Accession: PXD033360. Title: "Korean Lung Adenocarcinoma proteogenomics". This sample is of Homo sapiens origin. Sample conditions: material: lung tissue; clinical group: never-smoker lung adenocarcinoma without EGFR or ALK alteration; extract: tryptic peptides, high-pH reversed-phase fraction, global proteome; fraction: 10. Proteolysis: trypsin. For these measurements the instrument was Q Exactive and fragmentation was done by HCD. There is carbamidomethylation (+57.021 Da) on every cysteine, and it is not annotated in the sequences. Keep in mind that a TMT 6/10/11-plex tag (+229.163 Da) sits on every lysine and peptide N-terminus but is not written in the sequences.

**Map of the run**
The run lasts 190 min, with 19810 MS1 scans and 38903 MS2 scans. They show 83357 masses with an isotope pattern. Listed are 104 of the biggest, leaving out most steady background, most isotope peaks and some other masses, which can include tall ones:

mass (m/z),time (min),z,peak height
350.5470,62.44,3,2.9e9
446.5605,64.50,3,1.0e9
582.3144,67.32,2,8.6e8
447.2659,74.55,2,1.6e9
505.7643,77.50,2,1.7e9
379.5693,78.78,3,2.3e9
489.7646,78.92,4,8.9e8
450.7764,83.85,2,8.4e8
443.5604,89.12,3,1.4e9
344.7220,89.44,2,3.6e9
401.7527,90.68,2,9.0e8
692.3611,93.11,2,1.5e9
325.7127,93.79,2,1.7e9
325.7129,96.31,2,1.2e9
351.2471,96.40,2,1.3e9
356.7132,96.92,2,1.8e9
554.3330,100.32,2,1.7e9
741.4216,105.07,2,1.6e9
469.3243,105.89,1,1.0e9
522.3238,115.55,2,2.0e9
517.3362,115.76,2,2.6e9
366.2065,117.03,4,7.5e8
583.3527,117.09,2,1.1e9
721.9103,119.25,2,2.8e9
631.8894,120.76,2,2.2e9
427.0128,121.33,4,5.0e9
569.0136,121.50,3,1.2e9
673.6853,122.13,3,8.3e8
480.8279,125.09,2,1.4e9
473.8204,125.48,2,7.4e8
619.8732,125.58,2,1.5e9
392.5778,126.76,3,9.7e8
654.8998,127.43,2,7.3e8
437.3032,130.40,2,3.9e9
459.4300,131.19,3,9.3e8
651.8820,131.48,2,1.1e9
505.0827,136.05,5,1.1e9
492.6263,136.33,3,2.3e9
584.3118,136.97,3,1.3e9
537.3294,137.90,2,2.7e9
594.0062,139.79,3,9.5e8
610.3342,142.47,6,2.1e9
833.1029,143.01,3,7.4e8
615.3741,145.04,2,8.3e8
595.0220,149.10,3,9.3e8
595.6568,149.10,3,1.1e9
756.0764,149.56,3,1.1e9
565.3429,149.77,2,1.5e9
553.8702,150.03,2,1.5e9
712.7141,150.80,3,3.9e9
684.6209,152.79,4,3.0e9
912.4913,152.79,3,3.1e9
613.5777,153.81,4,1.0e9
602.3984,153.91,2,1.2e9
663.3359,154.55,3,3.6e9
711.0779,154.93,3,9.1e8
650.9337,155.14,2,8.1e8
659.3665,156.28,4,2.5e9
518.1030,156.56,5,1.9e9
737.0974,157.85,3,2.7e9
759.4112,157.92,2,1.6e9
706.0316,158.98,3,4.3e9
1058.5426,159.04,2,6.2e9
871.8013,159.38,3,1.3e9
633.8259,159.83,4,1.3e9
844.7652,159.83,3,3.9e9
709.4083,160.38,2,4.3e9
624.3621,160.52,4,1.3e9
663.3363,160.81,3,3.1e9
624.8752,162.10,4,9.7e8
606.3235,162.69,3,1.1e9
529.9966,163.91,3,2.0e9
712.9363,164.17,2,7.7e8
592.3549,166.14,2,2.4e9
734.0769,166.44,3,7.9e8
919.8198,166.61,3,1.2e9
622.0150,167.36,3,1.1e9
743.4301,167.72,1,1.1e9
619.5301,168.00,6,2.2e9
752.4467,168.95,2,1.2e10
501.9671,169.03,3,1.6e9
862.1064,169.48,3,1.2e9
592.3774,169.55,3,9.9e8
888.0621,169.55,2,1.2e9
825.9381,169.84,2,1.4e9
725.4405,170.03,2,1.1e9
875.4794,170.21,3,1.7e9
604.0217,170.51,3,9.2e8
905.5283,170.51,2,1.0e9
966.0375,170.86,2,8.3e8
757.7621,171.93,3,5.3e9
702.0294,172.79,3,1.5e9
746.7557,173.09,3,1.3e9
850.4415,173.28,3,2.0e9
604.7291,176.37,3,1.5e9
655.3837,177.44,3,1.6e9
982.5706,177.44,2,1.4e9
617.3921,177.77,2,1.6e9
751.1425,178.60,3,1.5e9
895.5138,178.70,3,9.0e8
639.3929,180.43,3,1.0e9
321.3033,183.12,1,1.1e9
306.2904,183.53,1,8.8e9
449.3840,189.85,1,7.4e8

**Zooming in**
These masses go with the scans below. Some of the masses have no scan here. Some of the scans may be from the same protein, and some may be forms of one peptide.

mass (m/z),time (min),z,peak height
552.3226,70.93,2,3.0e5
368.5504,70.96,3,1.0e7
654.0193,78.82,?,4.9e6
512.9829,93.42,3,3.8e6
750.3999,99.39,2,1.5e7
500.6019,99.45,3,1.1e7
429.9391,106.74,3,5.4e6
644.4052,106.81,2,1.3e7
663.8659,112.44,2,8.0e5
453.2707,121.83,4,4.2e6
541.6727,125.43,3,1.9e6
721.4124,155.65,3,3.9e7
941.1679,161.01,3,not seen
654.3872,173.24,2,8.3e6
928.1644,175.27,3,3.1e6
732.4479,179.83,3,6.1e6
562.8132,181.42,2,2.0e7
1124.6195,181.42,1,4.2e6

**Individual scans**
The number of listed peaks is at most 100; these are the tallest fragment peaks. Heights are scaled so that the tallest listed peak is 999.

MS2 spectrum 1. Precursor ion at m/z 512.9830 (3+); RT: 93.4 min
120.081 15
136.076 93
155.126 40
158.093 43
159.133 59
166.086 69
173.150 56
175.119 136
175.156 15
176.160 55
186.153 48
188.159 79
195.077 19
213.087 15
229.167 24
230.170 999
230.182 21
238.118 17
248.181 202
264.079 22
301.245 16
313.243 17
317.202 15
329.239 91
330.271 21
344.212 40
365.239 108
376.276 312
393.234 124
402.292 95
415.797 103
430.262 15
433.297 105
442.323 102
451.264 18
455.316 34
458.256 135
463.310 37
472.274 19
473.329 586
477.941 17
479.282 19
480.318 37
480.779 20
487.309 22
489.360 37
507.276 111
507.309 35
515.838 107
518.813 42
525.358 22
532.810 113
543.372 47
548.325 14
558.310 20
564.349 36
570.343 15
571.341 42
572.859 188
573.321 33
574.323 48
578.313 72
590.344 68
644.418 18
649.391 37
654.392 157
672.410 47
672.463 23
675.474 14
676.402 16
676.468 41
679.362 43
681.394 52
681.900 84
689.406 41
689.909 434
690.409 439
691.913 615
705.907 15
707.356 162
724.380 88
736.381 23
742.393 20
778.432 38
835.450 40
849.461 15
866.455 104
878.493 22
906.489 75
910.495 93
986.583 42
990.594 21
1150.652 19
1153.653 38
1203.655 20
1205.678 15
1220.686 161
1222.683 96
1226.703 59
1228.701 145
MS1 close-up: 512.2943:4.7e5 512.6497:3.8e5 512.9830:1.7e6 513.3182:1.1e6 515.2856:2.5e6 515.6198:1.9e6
Candidates, best first:
* YNAEKPK (firm)
Protein: Catalase (CAT, P04040)
Peak assignments: 136.076 Imm-Y, 230.170 tag ion, 365.239 a1, 376.276 y1, 393.234 b1, 415.797 y3^2+, 455.316 y2-18, 473.329 y2, 479.282 a2, 480.318 y4^2+, 507.276 b2, 507.309 precursor-17^3+, 515.838 y5^2+, 532.810 b5^2+, 564.349 y6-17^2+, 572.859 y6^2+, 578.313 b3, 679.362 a4, 707.356 b4

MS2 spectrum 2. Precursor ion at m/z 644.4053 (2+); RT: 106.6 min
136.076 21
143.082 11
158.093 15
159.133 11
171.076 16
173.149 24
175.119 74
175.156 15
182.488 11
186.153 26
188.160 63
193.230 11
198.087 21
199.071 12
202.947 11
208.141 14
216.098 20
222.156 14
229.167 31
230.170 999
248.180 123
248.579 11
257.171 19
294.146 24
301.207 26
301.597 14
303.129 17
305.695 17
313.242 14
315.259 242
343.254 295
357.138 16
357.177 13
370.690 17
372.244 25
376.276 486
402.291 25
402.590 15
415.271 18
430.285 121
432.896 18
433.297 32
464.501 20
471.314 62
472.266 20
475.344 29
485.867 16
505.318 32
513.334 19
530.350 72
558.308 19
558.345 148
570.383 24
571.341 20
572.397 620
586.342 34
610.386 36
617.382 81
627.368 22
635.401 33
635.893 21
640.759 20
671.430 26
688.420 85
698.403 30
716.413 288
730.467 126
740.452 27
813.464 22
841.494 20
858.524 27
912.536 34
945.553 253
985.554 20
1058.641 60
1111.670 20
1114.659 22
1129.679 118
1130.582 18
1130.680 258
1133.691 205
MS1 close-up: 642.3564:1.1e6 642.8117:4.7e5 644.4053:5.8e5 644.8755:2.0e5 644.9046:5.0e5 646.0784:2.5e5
Candidates, best first:
* ISQSAPVK (firm)
Protein: Transcriptional coactivator YAP1 (YAP1, P46937)
Peak assignments: 198.087 int(SQ-18), 216.098 int(SQ), 230.170 tag ion, 303.129 int(SQS), 315.259 a1, 343.254 b1, 376.276 y1, 402.291 a2, 430.285 b2, 475.344 y2, 530.350 a3, 558.345 b3, 572.397 y3, 627.368 b4-18, 635.401 precursor-18^2+, 635.893 precursor-17^2+, 688.420 a5, 698.403 b5-18, 716.413 b5, 730.467 y5, 813.464 b6, 841.494 y6-17, 858.524 y6, 912.536 b7, 945.553 y7

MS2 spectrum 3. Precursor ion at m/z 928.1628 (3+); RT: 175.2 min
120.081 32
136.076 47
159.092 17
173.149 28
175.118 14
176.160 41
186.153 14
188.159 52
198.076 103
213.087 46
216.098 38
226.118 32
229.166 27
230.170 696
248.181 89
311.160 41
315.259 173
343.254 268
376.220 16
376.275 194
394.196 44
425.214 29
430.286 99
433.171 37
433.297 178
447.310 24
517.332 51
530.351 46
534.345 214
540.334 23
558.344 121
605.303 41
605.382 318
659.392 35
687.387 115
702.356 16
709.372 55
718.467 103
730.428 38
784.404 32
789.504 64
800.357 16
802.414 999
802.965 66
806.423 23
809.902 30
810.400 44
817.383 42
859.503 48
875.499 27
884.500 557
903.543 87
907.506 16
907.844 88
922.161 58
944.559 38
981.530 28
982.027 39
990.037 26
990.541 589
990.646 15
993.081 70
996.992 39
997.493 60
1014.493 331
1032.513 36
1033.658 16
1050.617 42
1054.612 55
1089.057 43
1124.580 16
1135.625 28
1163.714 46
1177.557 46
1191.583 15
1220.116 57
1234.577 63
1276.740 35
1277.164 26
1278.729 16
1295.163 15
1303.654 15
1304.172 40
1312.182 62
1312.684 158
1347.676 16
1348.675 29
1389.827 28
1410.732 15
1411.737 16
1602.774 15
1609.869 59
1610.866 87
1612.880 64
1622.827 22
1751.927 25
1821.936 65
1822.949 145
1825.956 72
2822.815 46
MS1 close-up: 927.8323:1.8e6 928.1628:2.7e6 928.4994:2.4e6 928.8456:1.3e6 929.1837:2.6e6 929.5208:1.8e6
Candidates, best first:
* LSQEDPDYGIRDLFNAIATGK at M+1 (firm)
Protein: Catalase (CAT, P04040)
Peak assignments: 120.081 Imm-F, 136.076 Imm-Y, 213.087 int(DP), 216.098 int(SQ), 230.170 tag ion, 315.259 a1, 343.254 b1, 376.275 y1, 430.286 b2, 433.171 int(PDYG), 433.297 y2, 530.351 a3, 534.345 y3, 540.334 b3-18, 558.344 b3, 605.382 y4, 659.392 a4, 687.387 b4, 702.356 int(PDYGIR), 718.467 y5, 784.404 b5-18, 789.504 y6, 802.414 b5, 802.965 y13^2+, 809.902 b12^2+, 810.400 b12^2+ isotope, 875.499 y14-18^2+, 884.500 y14^2+, 903.543 y7, 922.161 precursor-17^3+, 981.530 y16-18^2+, 982.027 y16-17^2+, 990.541 y16^2+, 996.992 b15^2+, 997.493 b15^2+ isotope, 1014.493 b7, 1032.513 b16^2+, 1050.617 y8, 1089.057 b17^2+, 1124.580 b18^2+, 1177.557 b8, 1220.116 y20^2+, 1234.577 b9, 1278.729 y10

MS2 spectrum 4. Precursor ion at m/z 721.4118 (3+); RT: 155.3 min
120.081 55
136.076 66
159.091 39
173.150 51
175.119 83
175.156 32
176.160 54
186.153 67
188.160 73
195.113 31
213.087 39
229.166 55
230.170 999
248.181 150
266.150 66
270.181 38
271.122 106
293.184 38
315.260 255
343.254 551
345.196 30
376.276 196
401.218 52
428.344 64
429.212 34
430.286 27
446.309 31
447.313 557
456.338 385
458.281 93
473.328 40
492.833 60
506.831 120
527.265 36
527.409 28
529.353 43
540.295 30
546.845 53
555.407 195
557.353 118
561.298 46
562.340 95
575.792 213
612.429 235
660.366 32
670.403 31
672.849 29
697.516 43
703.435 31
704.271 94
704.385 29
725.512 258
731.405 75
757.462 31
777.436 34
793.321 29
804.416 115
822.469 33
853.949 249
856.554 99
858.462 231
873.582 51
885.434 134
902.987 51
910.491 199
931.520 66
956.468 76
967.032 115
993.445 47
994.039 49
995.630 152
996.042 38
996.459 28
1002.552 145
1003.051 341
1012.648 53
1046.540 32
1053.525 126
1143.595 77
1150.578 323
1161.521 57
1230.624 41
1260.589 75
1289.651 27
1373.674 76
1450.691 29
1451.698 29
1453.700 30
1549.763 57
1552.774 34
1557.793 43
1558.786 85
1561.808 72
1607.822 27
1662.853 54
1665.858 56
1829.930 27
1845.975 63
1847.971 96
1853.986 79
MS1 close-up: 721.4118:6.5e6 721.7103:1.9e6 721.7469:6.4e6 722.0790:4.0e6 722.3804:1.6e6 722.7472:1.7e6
Candidates, best first:
* LIVGLMRPPAYCDAK (firm)
Protein: Annexin A6 (ANXA6, P08133)
Peak assignments: 136.076 Imm-Y, 195.113 int(PP), 230.170 tag ion, 266.150 int(PPA), 270.181 int(IVG), 315.260 a1, 343.254 b1, 376.276 y1, 401.218 int(VGLM), 428.344 a2, 429.212 int(PPAY), 430.286 y2-17, 447.313 y2, 456.338 b2, 506.831 b7^2+, 527.265 y7^2+, 527.409 a3, 546.845 b8-17^2+, 555.407 b3, 562.340 y3, 575.792 y8^2+, 612.429 b4, 697.516 a5, 704.271 int(PPAYCD), 725.512 b5, 804.416 y12^2+, 853.949 y13^2+, 856.554 b6, 858.462 b13^2+, 885.434 y5, 910.491 y14^2+, 956.468 y6, 995.630 b7-17, 1012.648 b7, 1053.525 y7, 1150.578 y8, 1289.651 y9-17, 1607.822 y12

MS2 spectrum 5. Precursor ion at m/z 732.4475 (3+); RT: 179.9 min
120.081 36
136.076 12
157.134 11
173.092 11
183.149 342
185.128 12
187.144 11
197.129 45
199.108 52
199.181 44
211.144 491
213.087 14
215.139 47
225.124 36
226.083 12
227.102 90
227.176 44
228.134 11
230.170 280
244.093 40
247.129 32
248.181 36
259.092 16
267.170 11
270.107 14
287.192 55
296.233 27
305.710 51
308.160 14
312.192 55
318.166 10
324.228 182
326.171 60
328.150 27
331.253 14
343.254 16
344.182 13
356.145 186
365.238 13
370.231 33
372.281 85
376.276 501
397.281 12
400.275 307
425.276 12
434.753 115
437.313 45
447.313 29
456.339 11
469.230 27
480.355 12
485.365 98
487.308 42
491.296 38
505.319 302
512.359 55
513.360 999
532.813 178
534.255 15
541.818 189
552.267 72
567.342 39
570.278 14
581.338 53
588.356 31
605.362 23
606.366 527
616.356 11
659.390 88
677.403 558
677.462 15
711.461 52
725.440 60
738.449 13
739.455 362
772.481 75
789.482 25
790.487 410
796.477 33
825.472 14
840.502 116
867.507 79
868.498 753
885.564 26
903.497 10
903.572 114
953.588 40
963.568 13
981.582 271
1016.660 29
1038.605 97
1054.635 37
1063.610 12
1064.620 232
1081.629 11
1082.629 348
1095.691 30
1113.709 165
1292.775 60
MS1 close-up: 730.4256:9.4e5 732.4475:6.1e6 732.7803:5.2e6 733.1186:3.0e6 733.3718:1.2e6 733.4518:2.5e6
Candidates, best first:
* GLLPEELTPLILATQ(+0.98)K (firm)
Protein: Electron transfer flavoprotein subunit alpha, mitochondrial (ETFA, P13804)
Peak assignments: 157.134 int(LA-28), 173.092 int(AT), 183.149 int(LP-28), 185.128 int(LA), 187.144 int(LT-28), 197.129 int(LT-18), 199.108 int(TP), 199.181 int(LL-28), 211.144 int(LP), 215.139 int(LT), 227.102 int(PE), 227.176 int(LL), 230.170 tag ion, 259.092 int(EE), 287.192 b1, 312.192 int(LTP), 324.228 int(LLP), 326.171 int(ELT-18), 344.182 int(ELT), 356.145 int(PEE), 372.281 a2, 376.276 y1, 400.275 b2, 425.276 int(LTPL), 437.313 int(PLIL), 469.230 int(LPEE), 485.365 a3, 487.308 y2-18, 505.319 y2, 513.360 b3, 570.278 int(PEELT), 588.356 y3-18, 606.366 y3, 659.390 y4-18, 677.403 y4, 711.461 a5, 739.455 b5, 772.481 y5-18, 790.487 y5, 840.502 a6, 868.498 b6, 885.564 y6-18, 903.572 y6, 953.588 a7, 963.568 b7-18, 981.582 b7, 1016.660 y7, 1054.635 a8, 1064.620 b8-18, 1082.629 b8, 1095.691 y8-18, 1113.709 y8, 1292.775 b10

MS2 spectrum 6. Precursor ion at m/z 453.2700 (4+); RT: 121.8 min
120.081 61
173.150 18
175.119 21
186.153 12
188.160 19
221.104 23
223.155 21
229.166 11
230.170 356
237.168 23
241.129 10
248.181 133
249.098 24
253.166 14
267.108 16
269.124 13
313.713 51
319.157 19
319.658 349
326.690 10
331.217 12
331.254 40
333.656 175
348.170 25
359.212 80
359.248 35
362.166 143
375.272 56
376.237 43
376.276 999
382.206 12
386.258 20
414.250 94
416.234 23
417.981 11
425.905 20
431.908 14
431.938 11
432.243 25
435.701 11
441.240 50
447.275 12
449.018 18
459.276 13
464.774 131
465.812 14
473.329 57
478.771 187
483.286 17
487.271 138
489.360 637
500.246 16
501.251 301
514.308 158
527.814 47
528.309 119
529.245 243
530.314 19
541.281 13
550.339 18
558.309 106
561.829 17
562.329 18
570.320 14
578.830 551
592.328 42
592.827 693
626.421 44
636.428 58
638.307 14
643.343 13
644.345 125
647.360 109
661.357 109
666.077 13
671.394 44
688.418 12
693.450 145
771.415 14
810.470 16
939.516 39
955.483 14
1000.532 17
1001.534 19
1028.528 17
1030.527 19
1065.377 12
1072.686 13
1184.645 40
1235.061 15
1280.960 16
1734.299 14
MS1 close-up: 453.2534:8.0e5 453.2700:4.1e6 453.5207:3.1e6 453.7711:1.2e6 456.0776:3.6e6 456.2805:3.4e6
Candidates, best first:
* EQALREVEHLK (firm)
Protein: NF-kappa-B essential modulator (IKBKG, Q9Y6K9)
Peak assignments: 230.170 tag ion, 249.098 int(EH-18), 267.108 int(EH), 313.713 y3^2+, 331.217 a1, 359.212 b1, 359.248 y1-17, 376.276 y1, 414.250 b5^2+, 441.240 b9^3+, 449.018 precursor-17^4+, 459.276 a2, 478.771 b6^2+, 483.286 y6-18^2+, 487.271 b2, 489.360 y2, 528.309 b7^2+, 530.314 a3, 541.281 b3-17, 558.309 b3, 561.829 y7-17^2+, 562.329 y7-17^2+ isotope, 592.827 b8^2+, 626.421 y3, 661.357 b9^2+, 671.394 b4, 810.470 b5-17, 939.516 b6-17, 1184.645 b8

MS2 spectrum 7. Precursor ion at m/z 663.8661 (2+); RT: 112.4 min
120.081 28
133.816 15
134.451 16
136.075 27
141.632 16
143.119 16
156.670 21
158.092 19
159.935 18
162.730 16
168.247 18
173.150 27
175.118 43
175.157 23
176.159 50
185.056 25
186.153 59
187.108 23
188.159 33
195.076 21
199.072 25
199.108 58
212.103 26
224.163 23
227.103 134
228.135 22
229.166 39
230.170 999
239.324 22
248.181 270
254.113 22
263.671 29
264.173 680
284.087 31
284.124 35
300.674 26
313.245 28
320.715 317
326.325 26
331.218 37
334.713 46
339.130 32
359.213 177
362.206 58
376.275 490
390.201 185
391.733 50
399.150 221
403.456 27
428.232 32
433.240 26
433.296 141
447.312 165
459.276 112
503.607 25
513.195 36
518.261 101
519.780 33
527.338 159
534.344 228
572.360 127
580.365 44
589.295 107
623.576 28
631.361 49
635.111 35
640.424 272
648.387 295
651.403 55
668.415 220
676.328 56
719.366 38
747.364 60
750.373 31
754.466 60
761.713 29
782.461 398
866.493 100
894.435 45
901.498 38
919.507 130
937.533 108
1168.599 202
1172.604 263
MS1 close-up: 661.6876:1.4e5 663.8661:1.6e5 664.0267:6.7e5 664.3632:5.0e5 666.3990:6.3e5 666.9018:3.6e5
Candidates, best first:
* CAGASAFGK (firm)
Protein: Electron transfer flavoprotein subunit alpha, mitochondrial (ETFA, P13804)
Peak assignments: 120.081 Imm-F, 230.170 tag ion, 362.206 a1, 376.275 y1, 390.201 b1, 433.240 a2, 433.296 y2, 518.261 b3, 580.365 y3, 589.295 b4, 651.403 y4, 676.328 b5, 719.366 a6, 747.364 b6, 866.493 y7, 894.435 b7, 937.533 y8

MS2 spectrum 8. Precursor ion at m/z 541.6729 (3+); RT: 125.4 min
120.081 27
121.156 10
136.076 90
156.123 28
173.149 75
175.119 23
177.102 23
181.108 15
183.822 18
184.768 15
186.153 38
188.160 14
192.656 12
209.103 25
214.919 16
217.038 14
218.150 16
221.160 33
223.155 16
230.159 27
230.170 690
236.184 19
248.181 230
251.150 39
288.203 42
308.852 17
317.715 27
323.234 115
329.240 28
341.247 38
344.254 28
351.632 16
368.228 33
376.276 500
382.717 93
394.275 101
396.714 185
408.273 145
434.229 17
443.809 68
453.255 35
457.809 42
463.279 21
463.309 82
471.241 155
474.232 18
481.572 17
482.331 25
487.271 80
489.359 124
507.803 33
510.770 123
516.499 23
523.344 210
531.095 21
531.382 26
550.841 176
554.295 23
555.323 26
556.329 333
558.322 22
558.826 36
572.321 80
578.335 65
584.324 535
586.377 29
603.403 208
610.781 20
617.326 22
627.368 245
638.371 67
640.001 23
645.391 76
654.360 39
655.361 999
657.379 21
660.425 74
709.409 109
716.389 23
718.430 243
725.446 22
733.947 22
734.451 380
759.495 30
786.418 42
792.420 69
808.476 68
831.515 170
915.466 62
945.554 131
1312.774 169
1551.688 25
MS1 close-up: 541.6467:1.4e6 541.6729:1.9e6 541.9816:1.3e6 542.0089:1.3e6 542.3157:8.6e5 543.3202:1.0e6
Candidates, best first:
* VKEVADFK (good)
Protein: Filamin-C (FLNC, Q14315)
Peak assignments: 120.081 Imm-F, 230.170 tag ion, 329.240 b1, 376.276 y1, 408.273 b3^2+, 457.809 b4^2+, 523.344 y2, 550.841 b6^2+, 638.371 y3, 709.409 y4, 808.476 y5

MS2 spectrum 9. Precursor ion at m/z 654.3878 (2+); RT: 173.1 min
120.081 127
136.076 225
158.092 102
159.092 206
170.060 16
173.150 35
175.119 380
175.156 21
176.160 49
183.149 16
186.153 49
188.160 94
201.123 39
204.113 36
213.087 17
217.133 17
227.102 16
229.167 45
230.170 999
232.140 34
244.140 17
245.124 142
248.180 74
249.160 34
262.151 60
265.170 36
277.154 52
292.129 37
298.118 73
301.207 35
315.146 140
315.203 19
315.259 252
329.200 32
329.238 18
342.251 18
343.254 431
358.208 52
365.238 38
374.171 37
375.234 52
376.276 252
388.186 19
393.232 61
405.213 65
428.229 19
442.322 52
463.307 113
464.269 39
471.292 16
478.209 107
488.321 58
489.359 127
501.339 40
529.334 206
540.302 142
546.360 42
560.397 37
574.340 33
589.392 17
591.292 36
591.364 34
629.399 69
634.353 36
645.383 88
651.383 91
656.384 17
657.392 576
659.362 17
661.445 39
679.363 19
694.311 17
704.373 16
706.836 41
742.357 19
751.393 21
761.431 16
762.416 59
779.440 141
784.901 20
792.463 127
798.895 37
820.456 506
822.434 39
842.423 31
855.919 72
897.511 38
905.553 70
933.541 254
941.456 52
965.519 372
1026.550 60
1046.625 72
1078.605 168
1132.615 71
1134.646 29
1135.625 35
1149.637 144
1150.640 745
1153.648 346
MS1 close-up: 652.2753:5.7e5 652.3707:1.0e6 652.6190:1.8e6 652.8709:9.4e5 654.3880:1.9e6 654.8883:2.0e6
Candidates, best first:
* LWQYLLSR (firm)
Protein: Catechol O-methyltransferase domain-containing protein 1 (COMTD1, Q86VU5)
Peak assignments: 136.076 Imm-Y, 158.092 y1-17, 159.092 Imm-W, 175.119 y1, 201.123 int(LS), 230.170 tag ion, 244.140 y2-18, 245.124 y2-17, 249.160 int(YL-28), 262.151 y2, 277.154 int(YL), 292.129 int(QY), 315.146 int(WQ), 315.259 a1, 343.254 b1, 358.208 y3-17, 375.234 y3, 405.213 int(QYL), 471.292 y4-17, 478.209 int(WQY), 488.321 y4, 501.339 a2, 529.334 b2, 591.292 int(WQYL), 629.399 a3, 634.353 y5-17, 645.383 precursor-18^2+, 651.383 y5, 657.392 b3, 761.431 y6-18, 762.416 y6-17, 779.440 y6, 792.463 a4, 820.456 b4, 933.541 b5, 965.519 y7, 1046.625 b6

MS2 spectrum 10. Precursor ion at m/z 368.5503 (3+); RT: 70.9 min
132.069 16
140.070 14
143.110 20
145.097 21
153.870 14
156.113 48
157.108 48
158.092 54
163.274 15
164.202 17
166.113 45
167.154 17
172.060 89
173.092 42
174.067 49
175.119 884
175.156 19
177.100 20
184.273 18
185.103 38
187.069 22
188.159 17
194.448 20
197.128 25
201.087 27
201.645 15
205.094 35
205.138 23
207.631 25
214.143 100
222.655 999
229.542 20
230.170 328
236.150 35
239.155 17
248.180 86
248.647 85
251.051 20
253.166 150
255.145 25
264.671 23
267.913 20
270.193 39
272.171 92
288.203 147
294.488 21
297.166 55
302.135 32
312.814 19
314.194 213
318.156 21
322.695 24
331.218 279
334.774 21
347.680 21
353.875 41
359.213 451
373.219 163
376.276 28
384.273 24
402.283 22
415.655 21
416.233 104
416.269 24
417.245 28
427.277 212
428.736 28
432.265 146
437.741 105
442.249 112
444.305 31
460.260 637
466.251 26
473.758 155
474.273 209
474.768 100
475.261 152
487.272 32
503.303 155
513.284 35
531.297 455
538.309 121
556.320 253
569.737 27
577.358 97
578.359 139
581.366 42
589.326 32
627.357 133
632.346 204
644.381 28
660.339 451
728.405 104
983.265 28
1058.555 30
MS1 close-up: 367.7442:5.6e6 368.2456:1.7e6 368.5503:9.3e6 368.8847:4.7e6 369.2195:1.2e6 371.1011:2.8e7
Candidates, best first:
* ETAEIRR (firm)
Protein: Large ribosomal subunit protein bL32m (MRPL32, Q9BYC8)
Peak assignments: 145.097 int(TA-28), 157.108 y1-18, 158.092 y1-17, 166.113 y2^2+, 173.092 int(TA), 175.119 y1, 201.087 int(AE), 214.143 y3-17^2+, 222.655 y3^2+, 230.170 tag ion, 270.193 int(IR), 302.135 int(TAE), 314.194 y2-17, 322.695 y5^2+, 331.218 y2, 359.213 b1, 373.219 y6^2+, 427.277 y3-17, 432.265 a2, 442.249 b2-18, 444.305 y3, 460.260 b2, 503.303 a3, 513.284 b3-18, 531.297 b3, 556.320 y4-17, 627.357 y5-17, 632.346 a4, 644.381 y5, 660.339 b4, 728.405 y6-17

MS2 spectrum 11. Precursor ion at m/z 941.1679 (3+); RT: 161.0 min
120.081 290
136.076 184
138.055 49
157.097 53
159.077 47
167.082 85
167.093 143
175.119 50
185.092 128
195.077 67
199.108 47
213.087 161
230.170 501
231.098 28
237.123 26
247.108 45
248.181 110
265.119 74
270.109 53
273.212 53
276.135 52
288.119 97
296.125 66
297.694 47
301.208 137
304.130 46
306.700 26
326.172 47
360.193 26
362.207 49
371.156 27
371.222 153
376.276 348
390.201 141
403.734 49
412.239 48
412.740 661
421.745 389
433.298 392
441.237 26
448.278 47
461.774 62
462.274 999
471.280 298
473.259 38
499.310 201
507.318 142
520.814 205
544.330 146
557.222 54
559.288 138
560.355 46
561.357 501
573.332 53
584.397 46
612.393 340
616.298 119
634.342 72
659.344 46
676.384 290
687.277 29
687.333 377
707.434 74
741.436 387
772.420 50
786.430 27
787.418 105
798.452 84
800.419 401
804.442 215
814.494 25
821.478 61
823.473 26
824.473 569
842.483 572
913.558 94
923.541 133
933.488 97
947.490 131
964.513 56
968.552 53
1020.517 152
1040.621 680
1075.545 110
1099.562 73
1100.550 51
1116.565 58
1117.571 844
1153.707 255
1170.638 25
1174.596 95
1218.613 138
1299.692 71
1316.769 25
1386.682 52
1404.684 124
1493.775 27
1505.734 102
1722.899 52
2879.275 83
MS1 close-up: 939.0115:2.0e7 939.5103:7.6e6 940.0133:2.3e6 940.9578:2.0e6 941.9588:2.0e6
Candidates, best first:
* APTIETVVLYTGETPSEQDQGK (firm)
Protein: Large ribosomal subunit protein bL32m (MRPL32, Q9BYC8)
Peak assignments: 136.076 Imm-Y, 157.097 int(PS-28), 159.077 int(TG), 167.082 int(PS-18), 185.092 int(PS), 199.108 int(PT), 213.087 int(ET-18), 230.170 tag ion, 231.098 int(ET), 237.123 int(YT-28), 247.108 int(YT-18), 265.119 int(YT), 270.109 int(TGE-18), 273.212 a1, 288.119 int(TGE), 301.208 b1, 376.276 y1, 433.298 y2, 441.237 int(PTIE), 499.310 b3, 544.330 y3-17, 557.222 int(PSEQD), 559.288 y8^2+, 561.357 y3, 584.397 a4, 612.393 b4, 676.384 y4, 741.436 b5, 786.430 y5-18, 787.418 y5-17, 804.442 y5, 814.494 a6, 824.473 b6-18, 842.483 b6, 923.541 b7-18, 933.488 y6, 1020.517 y7, 1040.621 b8, 1099.562 y8-18, 1100.550 y8-17, 1117.571 y8, 1153.707 b9, 1218.613 y9, 1316.769 b10, 1386.682 y11-18, 1404.684 y11, 1505.734 y12

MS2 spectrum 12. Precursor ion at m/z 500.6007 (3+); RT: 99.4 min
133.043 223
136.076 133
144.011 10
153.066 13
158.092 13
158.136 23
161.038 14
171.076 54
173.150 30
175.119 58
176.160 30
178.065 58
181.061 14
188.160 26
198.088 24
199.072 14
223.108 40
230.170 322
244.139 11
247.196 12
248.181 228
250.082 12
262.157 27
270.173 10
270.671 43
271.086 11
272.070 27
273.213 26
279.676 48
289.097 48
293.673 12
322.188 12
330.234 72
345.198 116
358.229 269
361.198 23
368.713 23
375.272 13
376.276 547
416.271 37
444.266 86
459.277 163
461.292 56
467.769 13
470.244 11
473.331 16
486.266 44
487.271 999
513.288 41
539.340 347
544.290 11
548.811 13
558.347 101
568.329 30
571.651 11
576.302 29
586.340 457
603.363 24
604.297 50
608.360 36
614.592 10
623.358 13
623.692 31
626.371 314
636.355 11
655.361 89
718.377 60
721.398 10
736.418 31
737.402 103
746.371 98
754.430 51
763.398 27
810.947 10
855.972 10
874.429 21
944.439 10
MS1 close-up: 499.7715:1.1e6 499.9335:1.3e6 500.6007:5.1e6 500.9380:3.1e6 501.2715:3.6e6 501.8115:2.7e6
Candidates, best first:
* QEVCQSYK (firm)
Protein: Annexin A6 (ANXA6, P08133)
Peak assignments: 133.043 Imm-C(cam), 136.076 Imm-Y, 230.170 tag ion, 270.173 y2^2+, 289.097 int(CQ), 330.234 a1, 358.229 b1, 368.713 y4-18^2+, 376.276 y1, 459.277 a2, 470.244 b2-17, 487.271 b2, 539.340 y2, 558.347 a3, 568.329 b3-18, 586.340 b3, 608.360 y3-18, 626.371 y3, 718.377 a4, 736.418 y4-18, 737.402 y4-17, 746.371 b4, 754.430 y4, 874.429 b5, 944.439 b6-17

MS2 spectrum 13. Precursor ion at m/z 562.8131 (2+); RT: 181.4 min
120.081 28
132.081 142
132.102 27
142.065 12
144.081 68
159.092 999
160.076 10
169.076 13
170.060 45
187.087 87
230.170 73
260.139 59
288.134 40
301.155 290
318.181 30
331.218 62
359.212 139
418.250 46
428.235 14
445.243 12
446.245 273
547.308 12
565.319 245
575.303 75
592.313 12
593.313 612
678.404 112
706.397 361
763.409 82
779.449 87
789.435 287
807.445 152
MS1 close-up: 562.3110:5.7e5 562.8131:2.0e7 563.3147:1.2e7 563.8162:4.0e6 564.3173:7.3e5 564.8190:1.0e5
Candidates, best first:
* ESFLTWL (firm)
Protein: Transcriptional coactivator YAP1 (YAP1, P46937)
Peak assignments: 120.081 Imm-F, 132.102 y1, 159.092 Imm-W, 230.170 tag ion, 260.139 int(TW-28), 288.134 int(TW), 318.181 y2, 331.218 a1, 359.212 b1, 418.250 a2, 428.235 b2-18, 446.245 b2, 565.319 a3, 575.303 b3-18, 593.313 b3, 678.404 a4, 706.397 b4, 779.449 a5, 789.435 b5-18, 807.445 b5

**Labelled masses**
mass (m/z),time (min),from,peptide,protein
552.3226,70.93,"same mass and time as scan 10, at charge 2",ETAEIRR,MRPL32
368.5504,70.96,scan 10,ETAEIRR,MRPL32
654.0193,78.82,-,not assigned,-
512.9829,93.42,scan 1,YNAEKPK,CAT
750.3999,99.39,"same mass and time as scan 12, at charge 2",QEVCQSYK,ANXA6
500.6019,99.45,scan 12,QEVCQSYK,ANXA6
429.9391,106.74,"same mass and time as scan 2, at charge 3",ISQSAPVK,YAP1
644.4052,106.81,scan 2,ISQSAPVK,YAP1
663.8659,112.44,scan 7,CAGASAFGK,ETFA
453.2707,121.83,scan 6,EQALREVEHLK,IKBKG
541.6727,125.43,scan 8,VKEVADFK,FLNC
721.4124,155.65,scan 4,LIVGLMRPPAYCDAK,ANXA6
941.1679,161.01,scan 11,APTIETVVLYTGETPSEQDQGK,MRPL32
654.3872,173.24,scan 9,LWQYLLSR,COMTD1
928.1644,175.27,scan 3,LSQEDPDYGIRDLFNAIATGK at M+1,CAT
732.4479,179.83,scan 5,GLLPEELTPLILATQ(+0.98)K,ETFA
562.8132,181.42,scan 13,ESFLTWL,YAP1
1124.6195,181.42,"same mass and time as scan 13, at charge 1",ESFLTWL,YAP1

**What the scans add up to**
- Scans 1 and 3: 2 peptides of Catalase (CAT, P04040). These scans cover residues 253-273 and 500-506 of its 527 residues.
- Scans 2 and 13: 2 peptides of Transcriptional coactivator YAP1 (YAP1, P46937). These scans cover residues 273-280 and 498-504 of its 504 residues.
- Scans 4 and 12: 2 peptides of Annexin A6 (ANXA6, P08133). These scans cover residues 56-63 and 85-99 of its 673 residues.
- Scans 5 and 7: 2 peptides of Electron transfer flavoprotein subunit alpha, mitochondrial (ETFA, P13804). These scans cover residues 86-101 and 109-117 of its 333 residues.
- Scans 10 and 11: 2 peptides of Large ribosomal subunit protein bL32m (MRPL32, Q9BYC8). These scans cover residues 133-139 and 151-172 of its 188 residues.